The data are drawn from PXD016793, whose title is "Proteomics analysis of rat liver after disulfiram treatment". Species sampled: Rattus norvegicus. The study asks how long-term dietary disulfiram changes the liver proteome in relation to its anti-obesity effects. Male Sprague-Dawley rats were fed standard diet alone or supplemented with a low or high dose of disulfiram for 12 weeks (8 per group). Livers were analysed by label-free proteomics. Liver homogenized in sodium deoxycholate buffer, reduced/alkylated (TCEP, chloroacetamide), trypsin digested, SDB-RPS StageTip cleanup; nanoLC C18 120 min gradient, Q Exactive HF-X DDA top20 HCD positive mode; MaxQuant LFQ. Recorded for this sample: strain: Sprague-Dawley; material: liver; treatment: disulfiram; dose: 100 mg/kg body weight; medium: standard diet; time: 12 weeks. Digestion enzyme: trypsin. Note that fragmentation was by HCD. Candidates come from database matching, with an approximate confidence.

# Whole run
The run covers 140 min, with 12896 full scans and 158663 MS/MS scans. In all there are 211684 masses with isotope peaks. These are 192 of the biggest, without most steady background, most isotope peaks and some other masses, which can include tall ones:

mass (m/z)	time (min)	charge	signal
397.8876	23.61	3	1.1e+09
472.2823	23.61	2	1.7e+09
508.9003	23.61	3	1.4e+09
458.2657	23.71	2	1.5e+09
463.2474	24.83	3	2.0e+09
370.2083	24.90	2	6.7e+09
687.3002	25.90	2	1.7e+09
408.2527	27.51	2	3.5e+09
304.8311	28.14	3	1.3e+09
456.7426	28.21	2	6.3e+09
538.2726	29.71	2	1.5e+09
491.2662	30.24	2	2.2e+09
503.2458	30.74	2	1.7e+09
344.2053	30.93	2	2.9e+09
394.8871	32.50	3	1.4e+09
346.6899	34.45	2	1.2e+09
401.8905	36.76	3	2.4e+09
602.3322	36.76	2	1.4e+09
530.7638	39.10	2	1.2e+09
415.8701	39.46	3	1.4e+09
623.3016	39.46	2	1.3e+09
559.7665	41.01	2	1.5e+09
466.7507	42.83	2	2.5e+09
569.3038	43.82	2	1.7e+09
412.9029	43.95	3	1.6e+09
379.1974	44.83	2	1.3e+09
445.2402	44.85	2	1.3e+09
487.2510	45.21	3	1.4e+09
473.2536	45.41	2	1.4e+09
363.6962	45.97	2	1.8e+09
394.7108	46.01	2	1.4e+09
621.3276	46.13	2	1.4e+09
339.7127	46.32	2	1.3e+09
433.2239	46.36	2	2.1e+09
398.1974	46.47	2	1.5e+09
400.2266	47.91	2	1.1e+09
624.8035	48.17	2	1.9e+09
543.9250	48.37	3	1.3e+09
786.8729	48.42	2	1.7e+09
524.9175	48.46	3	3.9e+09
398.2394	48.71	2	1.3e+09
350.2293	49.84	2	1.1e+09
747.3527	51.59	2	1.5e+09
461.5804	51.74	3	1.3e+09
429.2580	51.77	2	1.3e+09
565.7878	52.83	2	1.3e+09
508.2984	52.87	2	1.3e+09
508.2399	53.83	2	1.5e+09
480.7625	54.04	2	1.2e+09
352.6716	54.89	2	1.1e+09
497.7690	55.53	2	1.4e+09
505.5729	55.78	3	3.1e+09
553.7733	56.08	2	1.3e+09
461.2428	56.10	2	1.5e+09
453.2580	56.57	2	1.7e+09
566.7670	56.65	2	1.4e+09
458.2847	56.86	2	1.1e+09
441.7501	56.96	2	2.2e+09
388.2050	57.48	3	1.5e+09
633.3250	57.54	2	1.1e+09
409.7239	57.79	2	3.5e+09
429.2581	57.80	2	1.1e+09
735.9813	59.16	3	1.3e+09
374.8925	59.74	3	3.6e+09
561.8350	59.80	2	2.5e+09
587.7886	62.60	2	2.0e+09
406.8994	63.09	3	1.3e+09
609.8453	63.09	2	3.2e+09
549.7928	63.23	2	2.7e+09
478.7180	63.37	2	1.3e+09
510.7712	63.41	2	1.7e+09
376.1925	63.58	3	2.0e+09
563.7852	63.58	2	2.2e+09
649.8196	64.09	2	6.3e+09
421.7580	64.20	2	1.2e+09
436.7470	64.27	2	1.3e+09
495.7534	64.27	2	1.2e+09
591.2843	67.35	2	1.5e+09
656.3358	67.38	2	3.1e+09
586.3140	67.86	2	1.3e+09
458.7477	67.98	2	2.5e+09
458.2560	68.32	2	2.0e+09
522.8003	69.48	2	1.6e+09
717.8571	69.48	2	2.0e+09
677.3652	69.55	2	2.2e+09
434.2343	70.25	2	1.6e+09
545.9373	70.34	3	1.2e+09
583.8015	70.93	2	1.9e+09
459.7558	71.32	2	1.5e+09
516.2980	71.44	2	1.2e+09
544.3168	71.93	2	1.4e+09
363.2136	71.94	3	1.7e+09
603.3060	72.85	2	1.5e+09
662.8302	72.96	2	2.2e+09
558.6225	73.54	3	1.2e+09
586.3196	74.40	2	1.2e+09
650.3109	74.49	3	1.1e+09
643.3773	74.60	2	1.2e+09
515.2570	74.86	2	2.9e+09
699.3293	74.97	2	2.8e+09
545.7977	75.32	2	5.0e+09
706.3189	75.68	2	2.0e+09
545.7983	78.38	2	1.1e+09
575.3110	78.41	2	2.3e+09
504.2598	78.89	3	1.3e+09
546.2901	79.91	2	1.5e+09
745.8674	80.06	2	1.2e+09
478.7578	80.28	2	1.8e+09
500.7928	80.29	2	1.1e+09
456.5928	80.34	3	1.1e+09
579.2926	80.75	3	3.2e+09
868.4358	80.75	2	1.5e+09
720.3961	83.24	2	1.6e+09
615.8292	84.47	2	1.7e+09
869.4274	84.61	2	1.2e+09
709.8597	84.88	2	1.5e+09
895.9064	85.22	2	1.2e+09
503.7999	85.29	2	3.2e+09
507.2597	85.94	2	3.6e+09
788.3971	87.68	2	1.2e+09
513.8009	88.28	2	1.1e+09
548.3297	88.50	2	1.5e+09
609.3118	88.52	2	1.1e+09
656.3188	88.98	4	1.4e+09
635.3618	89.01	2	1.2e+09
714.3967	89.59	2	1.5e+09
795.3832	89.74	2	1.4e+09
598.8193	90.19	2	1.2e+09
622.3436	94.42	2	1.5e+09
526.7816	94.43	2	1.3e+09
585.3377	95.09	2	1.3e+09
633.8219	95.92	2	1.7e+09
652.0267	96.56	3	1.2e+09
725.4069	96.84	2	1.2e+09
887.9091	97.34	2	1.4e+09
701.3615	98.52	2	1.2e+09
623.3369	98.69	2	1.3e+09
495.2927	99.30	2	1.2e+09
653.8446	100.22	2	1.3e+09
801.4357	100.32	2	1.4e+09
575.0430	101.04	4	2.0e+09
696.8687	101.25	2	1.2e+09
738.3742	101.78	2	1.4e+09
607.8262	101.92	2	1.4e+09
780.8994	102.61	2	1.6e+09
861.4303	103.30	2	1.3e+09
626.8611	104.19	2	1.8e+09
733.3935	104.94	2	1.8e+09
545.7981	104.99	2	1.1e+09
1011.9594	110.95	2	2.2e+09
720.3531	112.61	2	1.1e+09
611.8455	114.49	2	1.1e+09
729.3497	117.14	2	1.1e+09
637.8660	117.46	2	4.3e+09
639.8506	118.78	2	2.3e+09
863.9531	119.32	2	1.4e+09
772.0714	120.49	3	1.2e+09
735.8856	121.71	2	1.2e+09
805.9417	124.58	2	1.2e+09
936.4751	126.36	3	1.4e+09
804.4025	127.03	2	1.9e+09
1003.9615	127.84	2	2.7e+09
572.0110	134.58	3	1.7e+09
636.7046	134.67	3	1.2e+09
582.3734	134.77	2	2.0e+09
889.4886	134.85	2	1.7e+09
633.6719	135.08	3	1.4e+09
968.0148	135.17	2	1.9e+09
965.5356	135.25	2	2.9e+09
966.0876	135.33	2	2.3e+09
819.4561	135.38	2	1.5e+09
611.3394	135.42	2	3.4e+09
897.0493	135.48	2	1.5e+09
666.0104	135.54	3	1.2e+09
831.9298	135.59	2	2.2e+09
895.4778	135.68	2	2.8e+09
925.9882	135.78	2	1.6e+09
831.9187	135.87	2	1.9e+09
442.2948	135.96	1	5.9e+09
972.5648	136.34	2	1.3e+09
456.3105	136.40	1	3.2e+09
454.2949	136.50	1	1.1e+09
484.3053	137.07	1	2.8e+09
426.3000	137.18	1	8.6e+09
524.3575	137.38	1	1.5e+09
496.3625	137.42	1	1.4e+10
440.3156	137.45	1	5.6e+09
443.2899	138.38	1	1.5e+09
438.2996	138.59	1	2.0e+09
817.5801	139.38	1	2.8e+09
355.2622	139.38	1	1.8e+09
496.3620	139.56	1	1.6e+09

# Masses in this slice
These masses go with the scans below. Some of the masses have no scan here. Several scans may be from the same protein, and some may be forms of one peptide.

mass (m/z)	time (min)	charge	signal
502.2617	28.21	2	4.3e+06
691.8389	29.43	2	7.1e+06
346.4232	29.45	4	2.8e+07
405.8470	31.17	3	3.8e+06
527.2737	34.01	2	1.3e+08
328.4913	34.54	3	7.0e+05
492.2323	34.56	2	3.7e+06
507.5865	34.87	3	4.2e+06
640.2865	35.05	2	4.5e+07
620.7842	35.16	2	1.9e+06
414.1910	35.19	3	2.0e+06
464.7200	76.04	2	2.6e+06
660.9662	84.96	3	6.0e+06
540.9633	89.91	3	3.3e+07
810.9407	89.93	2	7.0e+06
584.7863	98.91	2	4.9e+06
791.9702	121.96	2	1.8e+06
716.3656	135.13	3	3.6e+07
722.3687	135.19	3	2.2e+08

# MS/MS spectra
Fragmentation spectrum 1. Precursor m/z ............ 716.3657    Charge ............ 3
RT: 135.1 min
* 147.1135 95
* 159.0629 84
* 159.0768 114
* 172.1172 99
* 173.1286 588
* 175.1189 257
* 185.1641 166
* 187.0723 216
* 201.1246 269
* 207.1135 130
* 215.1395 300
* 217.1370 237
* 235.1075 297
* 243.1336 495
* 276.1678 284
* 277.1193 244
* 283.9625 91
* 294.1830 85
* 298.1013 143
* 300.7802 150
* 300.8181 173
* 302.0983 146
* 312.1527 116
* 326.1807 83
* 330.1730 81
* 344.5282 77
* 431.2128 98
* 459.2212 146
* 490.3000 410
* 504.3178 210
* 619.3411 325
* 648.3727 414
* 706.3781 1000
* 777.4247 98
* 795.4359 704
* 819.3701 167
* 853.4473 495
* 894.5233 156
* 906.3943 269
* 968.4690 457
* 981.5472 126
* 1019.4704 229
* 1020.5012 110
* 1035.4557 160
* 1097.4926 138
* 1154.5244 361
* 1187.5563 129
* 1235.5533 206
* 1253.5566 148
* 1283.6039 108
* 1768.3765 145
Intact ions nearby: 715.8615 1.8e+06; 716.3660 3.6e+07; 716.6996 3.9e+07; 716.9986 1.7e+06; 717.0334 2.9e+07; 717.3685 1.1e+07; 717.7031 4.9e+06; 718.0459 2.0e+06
Peptide candidates:
#1 TVIGD(-h2o)HGDELFSVFGSPFLK	10%
#2 TVIGD(-h2o)HGDEIFSVFGSPFLK	10%
#3 TVIGDHGD(-h2o)ELFSVFGSPFLK	10%
#4 anything else	70%
From: Carboxylesterase 1D (Ces1d, P16303), if the peptide is right
Fragment annotation, assuming the first:
147.1135,y1+
173.1286,a2+
201.1246,b2+
302.0983,int(GDE)
504.3178,y4+
648.3727,y6+
777.4247,y7-H2O+
795.4359,y7+
894.5233,y8+
906.3943,b9+
981.5472,y9+
1019.4704,b10+
1235.5533,b12-H2O+
1253.5566,b12+

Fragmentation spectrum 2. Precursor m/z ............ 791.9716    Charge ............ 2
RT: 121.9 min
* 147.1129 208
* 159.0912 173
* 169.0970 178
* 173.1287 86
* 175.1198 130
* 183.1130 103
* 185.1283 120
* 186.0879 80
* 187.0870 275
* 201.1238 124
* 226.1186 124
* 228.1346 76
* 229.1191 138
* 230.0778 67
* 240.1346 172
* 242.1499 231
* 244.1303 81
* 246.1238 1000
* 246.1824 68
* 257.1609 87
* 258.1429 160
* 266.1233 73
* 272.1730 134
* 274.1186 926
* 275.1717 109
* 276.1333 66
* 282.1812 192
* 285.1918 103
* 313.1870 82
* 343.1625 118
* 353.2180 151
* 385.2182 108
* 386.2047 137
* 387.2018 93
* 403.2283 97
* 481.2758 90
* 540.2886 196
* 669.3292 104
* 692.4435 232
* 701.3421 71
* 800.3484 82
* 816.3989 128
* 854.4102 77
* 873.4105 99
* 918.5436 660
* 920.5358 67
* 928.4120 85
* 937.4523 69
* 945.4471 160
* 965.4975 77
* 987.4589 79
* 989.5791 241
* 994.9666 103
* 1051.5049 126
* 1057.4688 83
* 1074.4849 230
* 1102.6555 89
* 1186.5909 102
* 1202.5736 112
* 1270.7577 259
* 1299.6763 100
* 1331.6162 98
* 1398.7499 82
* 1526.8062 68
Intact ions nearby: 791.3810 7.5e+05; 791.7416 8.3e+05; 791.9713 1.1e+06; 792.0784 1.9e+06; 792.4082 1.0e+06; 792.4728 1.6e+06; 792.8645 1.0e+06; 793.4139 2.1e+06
Peptide candidates:
#1 LAGAPALAPEPPLIPR	99%
From: WD repeat-containing protein 81 (Wdr81, D4A929)
Fragment annotation:
175.1198,y1+
185.1283,b2+
226.1186,int(GAP)
240.1346,int(APA)
242.1499,b3+
272.1730,y2+
282.1812,int(PAL)
285.1918,a4+
313.1870,b4+
353.2180,int(APAL)
481.2758,b6+
692.4435,y6+
918.5436,y8+
989.5791,y9+
1102.6555,y10+
1270.7577,y12+

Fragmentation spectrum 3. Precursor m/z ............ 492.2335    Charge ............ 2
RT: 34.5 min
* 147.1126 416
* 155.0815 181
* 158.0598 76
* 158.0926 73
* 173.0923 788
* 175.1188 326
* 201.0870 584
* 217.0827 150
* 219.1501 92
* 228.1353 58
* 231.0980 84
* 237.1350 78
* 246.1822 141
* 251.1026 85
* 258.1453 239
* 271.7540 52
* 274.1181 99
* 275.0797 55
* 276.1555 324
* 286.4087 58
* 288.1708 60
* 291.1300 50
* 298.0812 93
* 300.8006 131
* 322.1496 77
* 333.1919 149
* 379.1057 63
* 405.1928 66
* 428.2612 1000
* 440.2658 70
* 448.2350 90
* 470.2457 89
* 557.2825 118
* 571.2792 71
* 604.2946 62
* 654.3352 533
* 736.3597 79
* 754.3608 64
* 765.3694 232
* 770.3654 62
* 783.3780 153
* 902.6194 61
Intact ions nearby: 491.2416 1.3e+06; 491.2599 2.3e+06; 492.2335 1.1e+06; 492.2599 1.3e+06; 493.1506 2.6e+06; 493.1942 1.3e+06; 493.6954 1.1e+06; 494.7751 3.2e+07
Peptide candidates:
#1 AEEPSHWK	99%
From: Carboxylesterase 1D (Ces1d, P16303)
Fragment annotation:
147.1126,y1+
173.0923,a2+
201.0870,b2+
322.1496,int(PSH)
333.1919,y2+
470.2457,y3+
557.2825,y4+
654.3352,y5+
765.3694,y6-H2O+
783.3780,y6+

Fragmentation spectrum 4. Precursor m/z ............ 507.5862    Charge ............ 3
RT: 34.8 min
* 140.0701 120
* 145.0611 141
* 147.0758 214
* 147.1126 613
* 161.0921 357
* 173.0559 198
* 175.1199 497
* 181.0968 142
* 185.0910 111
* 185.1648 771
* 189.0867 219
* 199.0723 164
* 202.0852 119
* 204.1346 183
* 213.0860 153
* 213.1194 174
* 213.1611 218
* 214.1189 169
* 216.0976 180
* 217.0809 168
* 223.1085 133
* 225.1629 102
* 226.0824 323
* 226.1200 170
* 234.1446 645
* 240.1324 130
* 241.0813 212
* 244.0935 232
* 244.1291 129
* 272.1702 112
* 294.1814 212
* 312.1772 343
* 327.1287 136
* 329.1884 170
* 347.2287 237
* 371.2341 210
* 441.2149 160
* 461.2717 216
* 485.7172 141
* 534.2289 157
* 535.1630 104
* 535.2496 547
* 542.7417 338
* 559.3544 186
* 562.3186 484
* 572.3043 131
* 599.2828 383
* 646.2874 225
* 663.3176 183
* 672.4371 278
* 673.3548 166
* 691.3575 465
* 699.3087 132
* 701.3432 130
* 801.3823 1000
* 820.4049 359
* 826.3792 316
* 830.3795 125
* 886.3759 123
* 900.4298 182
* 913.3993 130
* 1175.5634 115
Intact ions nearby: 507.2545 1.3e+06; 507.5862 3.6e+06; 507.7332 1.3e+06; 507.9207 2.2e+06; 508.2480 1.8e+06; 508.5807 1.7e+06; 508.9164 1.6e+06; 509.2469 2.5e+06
Peptide candidates:
#1 LKDGASEEETNLSK	99%
From: Carboxylesterase 1D (Ces1d, P16303)
Fragment annotation:
147.1126,y1+
216.0976,int(GAS)
234.1446,y2+
244.0935,int(DGA)
347.2287,y3+
461.2717,y4+
562.3186,y5+
572.3043,b6+
673.3548,y6-H2O+
691.3575,y6+
701.3432,b7+
820.4049,y7+

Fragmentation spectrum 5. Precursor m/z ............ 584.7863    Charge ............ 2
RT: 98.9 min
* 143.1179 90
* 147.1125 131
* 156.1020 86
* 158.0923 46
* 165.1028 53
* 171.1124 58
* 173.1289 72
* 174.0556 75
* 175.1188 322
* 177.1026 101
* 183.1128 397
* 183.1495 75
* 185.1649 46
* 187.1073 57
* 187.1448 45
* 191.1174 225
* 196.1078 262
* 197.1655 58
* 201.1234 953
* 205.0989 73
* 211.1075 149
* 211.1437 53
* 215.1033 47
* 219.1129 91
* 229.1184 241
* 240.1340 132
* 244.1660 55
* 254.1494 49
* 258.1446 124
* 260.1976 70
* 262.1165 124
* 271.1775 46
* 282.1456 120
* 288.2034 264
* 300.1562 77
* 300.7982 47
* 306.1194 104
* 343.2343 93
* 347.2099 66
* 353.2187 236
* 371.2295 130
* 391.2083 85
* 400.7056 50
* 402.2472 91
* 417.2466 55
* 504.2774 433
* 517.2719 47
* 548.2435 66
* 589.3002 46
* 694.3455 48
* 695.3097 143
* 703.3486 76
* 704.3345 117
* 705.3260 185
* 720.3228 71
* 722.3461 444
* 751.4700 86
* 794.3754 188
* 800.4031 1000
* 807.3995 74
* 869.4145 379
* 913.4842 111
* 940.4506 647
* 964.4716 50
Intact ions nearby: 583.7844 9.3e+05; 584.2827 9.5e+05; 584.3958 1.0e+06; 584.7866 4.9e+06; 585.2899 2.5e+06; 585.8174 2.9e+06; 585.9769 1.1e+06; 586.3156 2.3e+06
Peptide candidates:
#1 EVAFW(diox)SELR	90%
From: Carboxylesterase 1D (Ces1d, P16303)
Fragment annotation:
143.1179,int(VA-CO)
158.0923,y1-NH3+
171.1124,int(VA)
175.1188,y1+
191.1174,int(AF-CO)
201.1234,a2+
211.1075,b2-H2O+
219.1129,int(AF)
229.1184,b2+
271.1775,y2-NH3+
282.1456,b3-H2O+
288.2034,y2+
300.1562,b3+
417.2466,y3+
504.2774,y4+
704.3345,y5-H2O+
705.3260,y5-NH3+
722.3461,y5+
869.4145,y6+
940.4506,y7+

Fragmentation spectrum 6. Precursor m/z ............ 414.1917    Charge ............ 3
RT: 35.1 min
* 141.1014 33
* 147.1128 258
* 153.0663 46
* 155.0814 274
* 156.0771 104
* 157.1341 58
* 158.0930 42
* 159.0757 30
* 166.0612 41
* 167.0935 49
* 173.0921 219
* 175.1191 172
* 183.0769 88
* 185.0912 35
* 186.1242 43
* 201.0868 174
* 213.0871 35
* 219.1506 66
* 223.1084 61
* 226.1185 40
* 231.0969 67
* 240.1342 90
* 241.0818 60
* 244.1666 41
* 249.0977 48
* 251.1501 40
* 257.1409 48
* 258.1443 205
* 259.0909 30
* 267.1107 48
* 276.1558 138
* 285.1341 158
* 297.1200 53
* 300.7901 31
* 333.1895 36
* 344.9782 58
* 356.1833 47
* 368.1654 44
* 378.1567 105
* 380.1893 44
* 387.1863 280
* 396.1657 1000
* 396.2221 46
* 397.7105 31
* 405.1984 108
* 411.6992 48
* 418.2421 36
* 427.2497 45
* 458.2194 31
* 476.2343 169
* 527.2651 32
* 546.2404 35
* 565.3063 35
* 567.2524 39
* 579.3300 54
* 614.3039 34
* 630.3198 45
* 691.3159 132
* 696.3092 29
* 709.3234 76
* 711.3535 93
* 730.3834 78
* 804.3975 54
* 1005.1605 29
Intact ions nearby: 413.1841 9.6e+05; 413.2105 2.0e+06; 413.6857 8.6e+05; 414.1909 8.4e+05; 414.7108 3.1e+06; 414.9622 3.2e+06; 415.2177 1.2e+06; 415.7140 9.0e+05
Peptide candidates:
#1 EAAEEPSH(cam)WK	90%
From: Carboxylesterase 1D (Ces1d, P16303)
Fragment annotation:
147.1128,y1+
173.0921,a2+
183.0769,b2-H2O+
201.0868,b2+
333.1895,y2+
356.1833,y5++
411.6992,y6-H2O++
527.2651,y3+
614.3039,y4+
711.3535,y5+

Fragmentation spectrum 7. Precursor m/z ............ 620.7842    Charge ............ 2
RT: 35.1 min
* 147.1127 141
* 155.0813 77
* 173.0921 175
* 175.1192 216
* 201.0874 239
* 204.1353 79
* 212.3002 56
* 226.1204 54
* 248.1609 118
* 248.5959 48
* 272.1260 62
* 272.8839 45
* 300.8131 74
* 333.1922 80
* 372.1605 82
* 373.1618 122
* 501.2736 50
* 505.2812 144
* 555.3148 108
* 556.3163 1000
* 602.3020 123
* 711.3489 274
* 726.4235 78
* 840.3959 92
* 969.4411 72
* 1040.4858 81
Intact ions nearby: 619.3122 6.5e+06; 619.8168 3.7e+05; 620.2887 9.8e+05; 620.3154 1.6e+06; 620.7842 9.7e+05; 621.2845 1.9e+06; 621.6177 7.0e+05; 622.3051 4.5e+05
The same neutral mass as scan 6, in a different charge state and at about the same time. The peaks in common include that scan's b2+, y1+, y2+ and y5+.
Peptide candidates:
#1 EAAEEPSH(cam)WK	70%
#2 anything else	30%
From: Carboxylesterase 1D (Ces1d, P16303), if the peptide is right
Fragment annotation:
147.1127,y1+
173.0921,a2+
201.0874,b2+
272.1260,b3+
333.1922,y2+
711.3489,y5+
840.3959,y6+
969.4411,y7+
1040.4858,y8+

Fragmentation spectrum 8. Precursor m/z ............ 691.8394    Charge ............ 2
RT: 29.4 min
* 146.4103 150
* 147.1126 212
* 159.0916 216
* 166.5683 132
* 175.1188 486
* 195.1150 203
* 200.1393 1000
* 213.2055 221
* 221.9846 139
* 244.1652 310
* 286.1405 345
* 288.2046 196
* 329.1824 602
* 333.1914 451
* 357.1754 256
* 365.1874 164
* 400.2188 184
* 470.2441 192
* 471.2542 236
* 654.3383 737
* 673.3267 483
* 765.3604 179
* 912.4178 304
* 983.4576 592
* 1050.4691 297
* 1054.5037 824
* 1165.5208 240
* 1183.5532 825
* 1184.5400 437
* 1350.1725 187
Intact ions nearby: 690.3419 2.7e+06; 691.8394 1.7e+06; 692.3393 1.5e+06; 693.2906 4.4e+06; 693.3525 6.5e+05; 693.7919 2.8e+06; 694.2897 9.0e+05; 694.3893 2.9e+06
Against scan 3, this peptide measures about 399.21 Da heavier. Shared peaks include that scan's y1+, y2+, y3+ and y5+.
Peptide candidates:
#1 AKEAAEEPSHWK	99%
From: Carboxylesterase 1D (Ces1d, P16303)
Fragment annotation:
147.1126,y1+
159.0916,immonium W
200.1393,b2+
329.1824,b3+
333.1914,y2+
400.2188,b4+
470.2441,y3+
471.2542,b5+
654.3383,y5+
765.3604,y6-H2O+
912.4178,y7+
983.4576,y8+
1050.4691,b10+
1054.5037,y9+
1165.5208,y10-H2O+
1183.5532,y10+

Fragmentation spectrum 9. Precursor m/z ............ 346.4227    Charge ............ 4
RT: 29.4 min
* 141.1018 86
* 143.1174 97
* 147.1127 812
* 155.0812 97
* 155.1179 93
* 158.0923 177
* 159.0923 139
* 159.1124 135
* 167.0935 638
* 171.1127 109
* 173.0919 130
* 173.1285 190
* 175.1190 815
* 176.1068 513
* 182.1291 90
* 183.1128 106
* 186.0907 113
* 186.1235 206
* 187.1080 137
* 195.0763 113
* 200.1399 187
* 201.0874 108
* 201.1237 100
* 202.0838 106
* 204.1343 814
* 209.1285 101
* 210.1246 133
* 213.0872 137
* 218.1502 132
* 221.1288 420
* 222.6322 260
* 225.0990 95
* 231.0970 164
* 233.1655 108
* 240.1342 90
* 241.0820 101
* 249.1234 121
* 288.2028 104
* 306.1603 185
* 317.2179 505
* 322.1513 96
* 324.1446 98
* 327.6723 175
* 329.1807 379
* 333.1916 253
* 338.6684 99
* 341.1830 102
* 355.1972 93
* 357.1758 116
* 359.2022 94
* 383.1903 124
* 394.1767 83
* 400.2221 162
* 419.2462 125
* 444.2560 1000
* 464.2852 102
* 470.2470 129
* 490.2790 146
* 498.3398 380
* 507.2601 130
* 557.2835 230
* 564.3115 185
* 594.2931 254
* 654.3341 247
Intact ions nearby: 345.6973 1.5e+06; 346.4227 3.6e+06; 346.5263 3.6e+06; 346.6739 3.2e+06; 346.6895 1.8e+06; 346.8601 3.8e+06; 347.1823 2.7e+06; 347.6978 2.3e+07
The same neutral mass as scan 8, at another charge and at about the same time. Recurring here: that scan's b2+, b3+, b4+, y1+, y2+, y3+ and y5+.
Peptide candidates:
#1 AKEAAEEPSHWK	99%
From: Carboxylesterase 1D (Ces1d, P16303)
Fragment annotation:
147.1127,y1+
159.0923,immonium W
182.1291,b2-H2O+
183.1128,b2-NH3+
200.1399,b2+
322.1513,int(PSH)
327.6723,y5++
329.1807,b3+
333.1916,y2+
383.1903,b4-NH3+
400.2221,b4+
470.2470,y3+
557.2835,y4+
654.3341,y5+

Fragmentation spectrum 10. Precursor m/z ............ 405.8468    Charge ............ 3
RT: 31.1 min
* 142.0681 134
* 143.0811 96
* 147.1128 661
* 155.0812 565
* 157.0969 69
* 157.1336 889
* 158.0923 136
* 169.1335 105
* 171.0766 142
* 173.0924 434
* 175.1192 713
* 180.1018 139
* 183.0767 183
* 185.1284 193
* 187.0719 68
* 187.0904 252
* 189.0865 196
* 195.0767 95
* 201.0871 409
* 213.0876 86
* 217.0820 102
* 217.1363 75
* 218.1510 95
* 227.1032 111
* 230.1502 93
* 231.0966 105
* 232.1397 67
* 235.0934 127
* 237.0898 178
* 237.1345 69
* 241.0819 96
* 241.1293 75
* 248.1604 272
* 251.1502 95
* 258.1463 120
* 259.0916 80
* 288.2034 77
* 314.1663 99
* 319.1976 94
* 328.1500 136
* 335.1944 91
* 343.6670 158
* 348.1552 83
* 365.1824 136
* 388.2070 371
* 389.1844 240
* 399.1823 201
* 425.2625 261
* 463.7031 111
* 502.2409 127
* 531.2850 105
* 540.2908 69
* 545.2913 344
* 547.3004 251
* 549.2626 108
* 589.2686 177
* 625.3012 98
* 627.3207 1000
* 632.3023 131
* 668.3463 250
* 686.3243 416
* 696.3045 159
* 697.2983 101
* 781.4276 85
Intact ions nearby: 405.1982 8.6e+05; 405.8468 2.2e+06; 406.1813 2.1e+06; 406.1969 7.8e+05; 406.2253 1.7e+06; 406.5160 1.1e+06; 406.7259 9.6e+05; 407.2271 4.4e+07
Relative to scan 6, this peptide measures about 25.03 Da lighter. The peaks in common include that scan's b2+ and y1+. Moved by the same mass, divided by the ion's charge: scan 6's y3+ to 502.2409, y4+ to 589.2686, y5+ to 686.3243, y5++ to 343.6670.
Peptide candidates:
#1 EAAEEPSHW(diox)K	90%
From: Carboxylesterase 1D (Ces1d, P16303)
Fragment annotation:
147.1128,y1+
173.0924,a2+
183.0767,b2-H2O+
201.0871,b2+
343.6670,y5++
348.1552,y2-NH3+
365.1824,y2+
399.1823,y6-H2O++
463.7031,y7-H2O++
502.2409,y3+
589.2686,y4+
686.3243,y5+

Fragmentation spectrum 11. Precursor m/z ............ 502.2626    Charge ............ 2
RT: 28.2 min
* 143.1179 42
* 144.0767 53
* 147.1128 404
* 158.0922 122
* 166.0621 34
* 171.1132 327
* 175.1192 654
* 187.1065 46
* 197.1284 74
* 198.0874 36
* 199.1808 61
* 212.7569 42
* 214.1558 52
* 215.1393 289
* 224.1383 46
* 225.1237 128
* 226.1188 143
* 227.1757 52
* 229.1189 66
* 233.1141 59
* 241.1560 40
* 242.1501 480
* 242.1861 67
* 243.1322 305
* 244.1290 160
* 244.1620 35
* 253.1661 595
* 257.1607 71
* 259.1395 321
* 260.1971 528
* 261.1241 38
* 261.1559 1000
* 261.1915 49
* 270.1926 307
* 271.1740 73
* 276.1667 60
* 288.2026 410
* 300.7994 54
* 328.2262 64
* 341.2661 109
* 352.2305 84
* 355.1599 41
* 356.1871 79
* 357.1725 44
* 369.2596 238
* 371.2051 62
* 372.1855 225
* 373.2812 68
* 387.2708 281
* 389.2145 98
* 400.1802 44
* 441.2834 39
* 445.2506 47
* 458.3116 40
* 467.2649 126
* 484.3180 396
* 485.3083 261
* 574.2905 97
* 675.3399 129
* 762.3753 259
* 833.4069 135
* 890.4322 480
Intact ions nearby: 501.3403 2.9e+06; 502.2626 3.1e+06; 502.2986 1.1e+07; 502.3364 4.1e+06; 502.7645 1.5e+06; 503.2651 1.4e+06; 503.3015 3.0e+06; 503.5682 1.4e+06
Peptide candidates:
#1 IGASTQ(deam)AAQR	95%
#2 IGASTQAAQ(deam)R	5%
The site of the modification is ambiguous.
From: Carboxylesterase 1D (Ces1d, P16303)
Fragment annotation, assuming the first:
143.1179,a2+
158.0922,y1-NH3+
171.1132,b2+
175.1192,y1+
214.1558,a3+
224.1383,b3-H2O+
242.1501,b3+
400.1802,int(Q(deam)AAQ)
445.2506,y4+
574.2905,y5+
675.3399,y6+
762.3753,y7+
833.4069,y8+
890.4322,y9+

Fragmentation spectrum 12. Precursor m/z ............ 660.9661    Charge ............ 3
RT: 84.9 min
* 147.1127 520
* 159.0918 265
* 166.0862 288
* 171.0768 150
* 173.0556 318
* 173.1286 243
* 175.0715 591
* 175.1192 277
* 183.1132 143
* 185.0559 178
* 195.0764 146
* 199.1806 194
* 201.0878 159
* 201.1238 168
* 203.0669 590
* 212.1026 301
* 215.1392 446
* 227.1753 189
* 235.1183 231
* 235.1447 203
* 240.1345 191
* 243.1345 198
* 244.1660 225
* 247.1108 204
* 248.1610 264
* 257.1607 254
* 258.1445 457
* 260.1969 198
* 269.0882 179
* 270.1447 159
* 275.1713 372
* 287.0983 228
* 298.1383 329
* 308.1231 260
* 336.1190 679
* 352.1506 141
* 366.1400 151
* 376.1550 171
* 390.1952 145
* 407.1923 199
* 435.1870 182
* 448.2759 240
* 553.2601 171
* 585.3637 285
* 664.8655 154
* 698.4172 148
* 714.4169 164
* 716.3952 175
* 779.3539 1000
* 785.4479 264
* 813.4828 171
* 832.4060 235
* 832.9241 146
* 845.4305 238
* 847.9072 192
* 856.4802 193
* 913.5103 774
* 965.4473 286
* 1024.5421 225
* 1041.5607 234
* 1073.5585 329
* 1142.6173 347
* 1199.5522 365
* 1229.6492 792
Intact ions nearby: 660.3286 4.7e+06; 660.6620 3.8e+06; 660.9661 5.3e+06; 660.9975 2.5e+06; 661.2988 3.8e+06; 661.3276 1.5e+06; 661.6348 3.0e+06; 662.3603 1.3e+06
Peptide candidates:
#1 N(deam)GNPNGGGLPHWPEYDQK	95%
From: Carboxylesterase 1D (Ces1d, P16303)
Fragment annotation:
147.1127,y1+
159.0918,immonium W
173.0556,b2+
257.1607,y2-H2O+
258.1445,y2-NH3+
269.0882,b3-H2O+
275.1713,y2+
287.0983,b3+
366.1400,b4-H2O+
390.1952,y3+
553.2601,y4+
779.3539,y6+
847.9072,y15++
965.4473,y7+
1199.5522,y9+

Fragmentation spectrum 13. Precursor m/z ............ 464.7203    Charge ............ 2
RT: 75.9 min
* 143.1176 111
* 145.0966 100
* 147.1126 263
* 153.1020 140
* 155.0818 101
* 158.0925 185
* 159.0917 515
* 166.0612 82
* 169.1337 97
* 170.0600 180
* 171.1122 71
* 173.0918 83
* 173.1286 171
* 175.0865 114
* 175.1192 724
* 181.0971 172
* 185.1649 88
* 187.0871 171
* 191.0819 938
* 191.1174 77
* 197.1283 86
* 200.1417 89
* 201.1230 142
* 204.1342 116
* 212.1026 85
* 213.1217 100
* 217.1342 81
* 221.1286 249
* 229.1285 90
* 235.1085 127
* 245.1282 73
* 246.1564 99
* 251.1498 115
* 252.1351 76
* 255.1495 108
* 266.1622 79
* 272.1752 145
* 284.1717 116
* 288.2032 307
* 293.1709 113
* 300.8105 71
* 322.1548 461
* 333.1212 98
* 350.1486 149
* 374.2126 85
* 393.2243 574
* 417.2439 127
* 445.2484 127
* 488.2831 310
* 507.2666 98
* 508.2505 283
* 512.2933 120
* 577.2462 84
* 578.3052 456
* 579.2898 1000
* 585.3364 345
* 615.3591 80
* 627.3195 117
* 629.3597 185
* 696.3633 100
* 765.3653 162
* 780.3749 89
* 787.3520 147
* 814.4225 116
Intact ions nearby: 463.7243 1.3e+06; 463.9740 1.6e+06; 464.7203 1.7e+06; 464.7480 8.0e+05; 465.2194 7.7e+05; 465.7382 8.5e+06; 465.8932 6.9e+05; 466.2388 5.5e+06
Peptide candidates:
#1 YWAN(deam)FAR	99%
From: Carboxylesterase 1D (Ces1d, P16303) (or a close relative)
Fragment annotation:
158.0925,y1-NH3+
159.0917,immonium W
175.1192,y1+
229.1285,y2-NH3+
246.1564,y2+
322.1548,a2+
350.1486,b2+
393.2243,y3+
508.2505,y4+
579.2898,y5+
765.3653,y6+

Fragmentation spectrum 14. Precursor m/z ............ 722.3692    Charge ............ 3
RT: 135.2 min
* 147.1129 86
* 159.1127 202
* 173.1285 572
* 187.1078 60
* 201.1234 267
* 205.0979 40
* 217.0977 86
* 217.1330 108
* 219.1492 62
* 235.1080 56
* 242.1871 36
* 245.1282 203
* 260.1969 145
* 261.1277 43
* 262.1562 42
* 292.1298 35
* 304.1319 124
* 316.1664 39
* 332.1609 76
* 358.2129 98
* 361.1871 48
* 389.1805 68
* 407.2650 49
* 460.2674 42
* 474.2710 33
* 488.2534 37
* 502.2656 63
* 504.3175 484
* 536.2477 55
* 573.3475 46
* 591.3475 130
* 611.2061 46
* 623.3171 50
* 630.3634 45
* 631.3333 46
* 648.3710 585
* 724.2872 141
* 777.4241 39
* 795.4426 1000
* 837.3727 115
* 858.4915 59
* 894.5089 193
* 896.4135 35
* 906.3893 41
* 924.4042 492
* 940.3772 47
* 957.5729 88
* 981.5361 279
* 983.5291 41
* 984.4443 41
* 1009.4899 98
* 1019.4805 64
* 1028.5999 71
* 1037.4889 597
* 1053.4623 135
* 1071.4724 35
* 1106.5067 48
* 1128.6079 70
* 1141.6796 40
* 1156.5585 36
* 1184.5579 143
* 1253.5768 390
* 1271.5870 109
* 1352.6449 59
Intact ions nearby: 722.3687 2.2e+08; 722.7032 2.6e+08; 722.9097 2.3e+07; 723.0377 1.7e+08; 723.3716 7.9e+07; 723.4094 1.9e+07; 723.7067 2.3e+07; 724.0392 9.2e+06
Peptide candidates:
#1 TVIGDHGDELFSVFGSPFLK	50%
#2 TVIGDHGDEIFSVFGSPFLK	50%
Mass alone cannot separate the I and L versions.
From: Carboxylesterase 1D (Ces1d, P16303)
Fragment annotation, assuming the first:
147.1129,y1+
159.1127,int(SV-CO)
173.1285,a2+
187.1078,int(SV)
201.1234,b2+
205.0979,int(FG)
217.0977,int(FS-H2O)
217.1330,int(PF-CO)
235.1080,int(FS)
242.1871,y2-H2O+
245.1282,int(PF)
260.1969,y2+
292.1298,int(FGS)
332.1609,int(SPF)
358.2129,int(PFL)
389.1805,b8-H2O++
407.2650,y3+
504.3175,y4+
591.3475,y5+
623.3171,b6+
630.3634,y6-H2O+
648.3710,y6+
777.4241,y7-H2O+
795.4426,y7+
894.5089,y8+
896.4135,a9+
906.3893,b9-H2O+
924.4042,b9+
981.5361,y9+
1009.4899,a10+
1019.4805,b10-H2O+
1037.4889,b10+
1128.6079,y10+
1156.5585,a11+
1184.5579,b11+
1253.5768,b12-H2O+
1271.5870,b12+
1352.6449,b13-H2O+

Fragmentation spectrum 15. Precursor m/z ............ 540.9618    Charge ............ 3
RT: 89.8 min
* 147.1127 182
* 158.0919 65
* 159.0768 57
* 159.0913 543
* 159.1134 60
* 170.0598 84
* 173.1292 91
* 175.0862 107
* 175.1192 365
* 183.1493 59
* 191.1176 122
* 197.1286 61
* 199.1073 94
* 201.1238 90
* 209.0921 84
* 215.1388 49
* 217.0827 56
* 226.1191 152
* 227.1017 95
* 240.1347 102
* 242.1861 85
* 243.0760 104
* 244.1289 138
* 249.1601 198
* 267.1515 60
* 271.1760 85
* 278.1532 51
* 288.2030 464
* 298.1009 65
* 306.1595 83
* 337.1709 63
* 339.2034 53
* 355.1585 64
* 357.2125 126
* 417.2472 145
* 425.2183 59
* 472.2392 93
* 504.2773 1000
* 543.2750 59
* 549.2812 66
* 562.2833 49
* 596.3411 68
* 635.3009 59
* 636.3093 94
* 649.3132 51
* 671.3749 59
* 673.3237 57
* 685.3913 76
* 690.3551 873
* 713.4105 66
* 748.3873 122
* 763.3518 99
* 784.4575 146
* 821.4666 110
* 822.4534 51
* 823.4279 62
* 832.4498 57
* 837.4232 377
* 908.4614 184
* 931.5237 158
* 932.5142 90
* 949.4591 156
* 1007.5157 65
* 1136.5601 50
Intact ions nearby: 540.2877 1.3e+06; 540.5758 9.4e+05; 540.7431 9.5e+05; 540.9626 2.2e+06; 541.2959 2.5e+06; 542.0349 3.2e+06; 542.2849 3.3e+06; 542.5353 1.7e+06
Relative to scan 5, the neutral mass is about 452.31 Da heavier. The peaks in common include scan 5's y1+, y2+, y3+ and y4+.
Peptide candidates:
#1 LKDKEVAFWSELR	99%
From: Carboxylesterase 1D (Ces1d, P16303)
Fragment annotation:
158.0919,y1-NH3+
159.0913,immonium W
175.1192,y1+
217.0827,int(SE)
242.1861,b2+
244.1289,y4-NH3++
271.1760,y2-NH3+
288.2030,y2+
337.1709,y5-NH3++
339.2034,b3-H2O+
357.2125,b3+
417.2472,y3+
472.2392,int(DKEV)
504.2773,y4+
596.3411,b5-H2O+
673.3237,y5-NH3+
690.3551,y5+
713.4105,b6+
784.4575,b7+
837.4232,y6+
908.4614,y7+
931.5237,b8+
Probable co-eluting peptide: LYDKIDPEKLSVNSHFMK/4 at m/z 541.78, with y1+ 147.1127, y2+ 278.1532, y3+ 425.2183, y4+ 562.2833, y5+ 649.3132, b6+ 748.3873, y6+ 763.3518, y8+ 949.4591

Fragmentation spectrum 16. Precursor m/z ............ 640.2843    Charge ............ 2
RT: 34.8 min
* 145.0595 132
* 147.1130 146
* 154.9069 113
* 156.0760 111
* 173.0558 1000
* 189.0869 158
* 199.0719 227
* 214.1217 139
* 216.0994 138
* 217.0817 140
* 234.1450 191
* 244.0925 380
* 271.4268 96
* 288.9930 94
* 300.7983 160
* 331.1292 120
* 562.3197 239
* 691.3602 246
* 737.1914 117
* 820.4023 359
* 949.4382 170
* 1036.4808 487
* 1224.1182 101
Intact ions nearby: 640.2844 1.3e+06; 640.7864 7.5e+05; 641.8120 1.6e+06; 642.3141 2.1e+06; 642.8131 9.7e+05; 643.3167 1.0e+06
Against scan 4, this peptide measures about 241.18 Da lighter. The peaks in common include scan 4's y1+, y2+, y5+, y6+ and y7+. Moved by the same mass: that scan's b6+ to 331.1292 (b4+ here).
Peptide candidates:
#1 DGASEEETNLSK	99%
From: Carboxylesterase 1D (Ces1d, P16303)
Fragment annotation:
145.0595,a2+
147.1130,y1+
173.0558,b2+
189.0869,int(SE-CO)
199.0719,int(SE-H2O)
216.0994,a3+
217.0817,int(SE)
234.1450,y2+
244.0925,b3+
331.1292,b4+
562.3197,y5+
691.3602,y6+
820.4023,y7+
1036.4808,y9+

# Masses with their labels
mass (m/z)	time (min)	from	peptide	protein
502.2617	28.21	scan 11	IGASTQ(deam)AAQR (site uncertain)	Ces1d
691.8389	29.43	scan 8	AKEAAEEPSHWK	Ces1d
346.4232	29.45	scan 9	AKEAAEEPSHWK	Ces1d
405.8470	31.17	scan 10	EAAEEPSHW(diox)K	Ces1d
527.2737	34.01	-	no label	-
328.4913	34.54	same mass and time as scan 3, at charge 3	AEEPSHWK	Ces1d
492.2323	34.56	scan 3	AEEPSHWK	Ces1d
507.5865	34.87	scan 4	LKDGASEEETNLSK	Ces1d
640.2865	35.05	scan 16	DGASEEETNLSK	Ces1d
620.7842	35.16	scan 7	EAAEEPSH(cam)WK (uncertain)	Ces1d, if the peptide is right
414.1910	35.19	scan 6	EAAEEPSH(cam)WK	Ces1d
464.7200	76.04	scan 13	YWAN(deam)FAR	Ces1d (or a close relative)
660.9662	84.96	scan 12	N(deam)GNPNGGGLPHWPEYDQK	Ces1d
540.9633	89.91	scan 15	LKDKEVAFWSELR	Ces1d
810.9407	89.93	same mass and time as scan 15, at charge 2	LKDKEVAFWSELR	Ces1d
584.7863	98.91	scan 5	EVAFW(diox)SELR	Ces1d
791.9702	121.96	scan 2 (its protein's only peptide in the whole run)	LAGAPALAPEPPLIPR	Wdr81 (rests on one peptide)
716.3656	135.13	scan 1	TVIGD(-h2o)HGDELFSVFGSPFLK (only a guess)	Ces1d, if the peptide is right
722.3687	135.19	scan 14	TVIGDHGDELFSVFGSPFLK (I or L uncertain)	Ces1d

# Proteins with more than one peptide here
- Scans 3, 4, 5, 6, 8, 9, 10, 11, 12, 13, 14, 15 and 16: 11 peptides of Carboxylesterase 1D (Ces1d, P16303). These scans cover residues 461-492, 497-521 and 527-561 of its 565 residues. 1 of the peptides could also come from a close relative. Scans 1 and 7 may belong here too.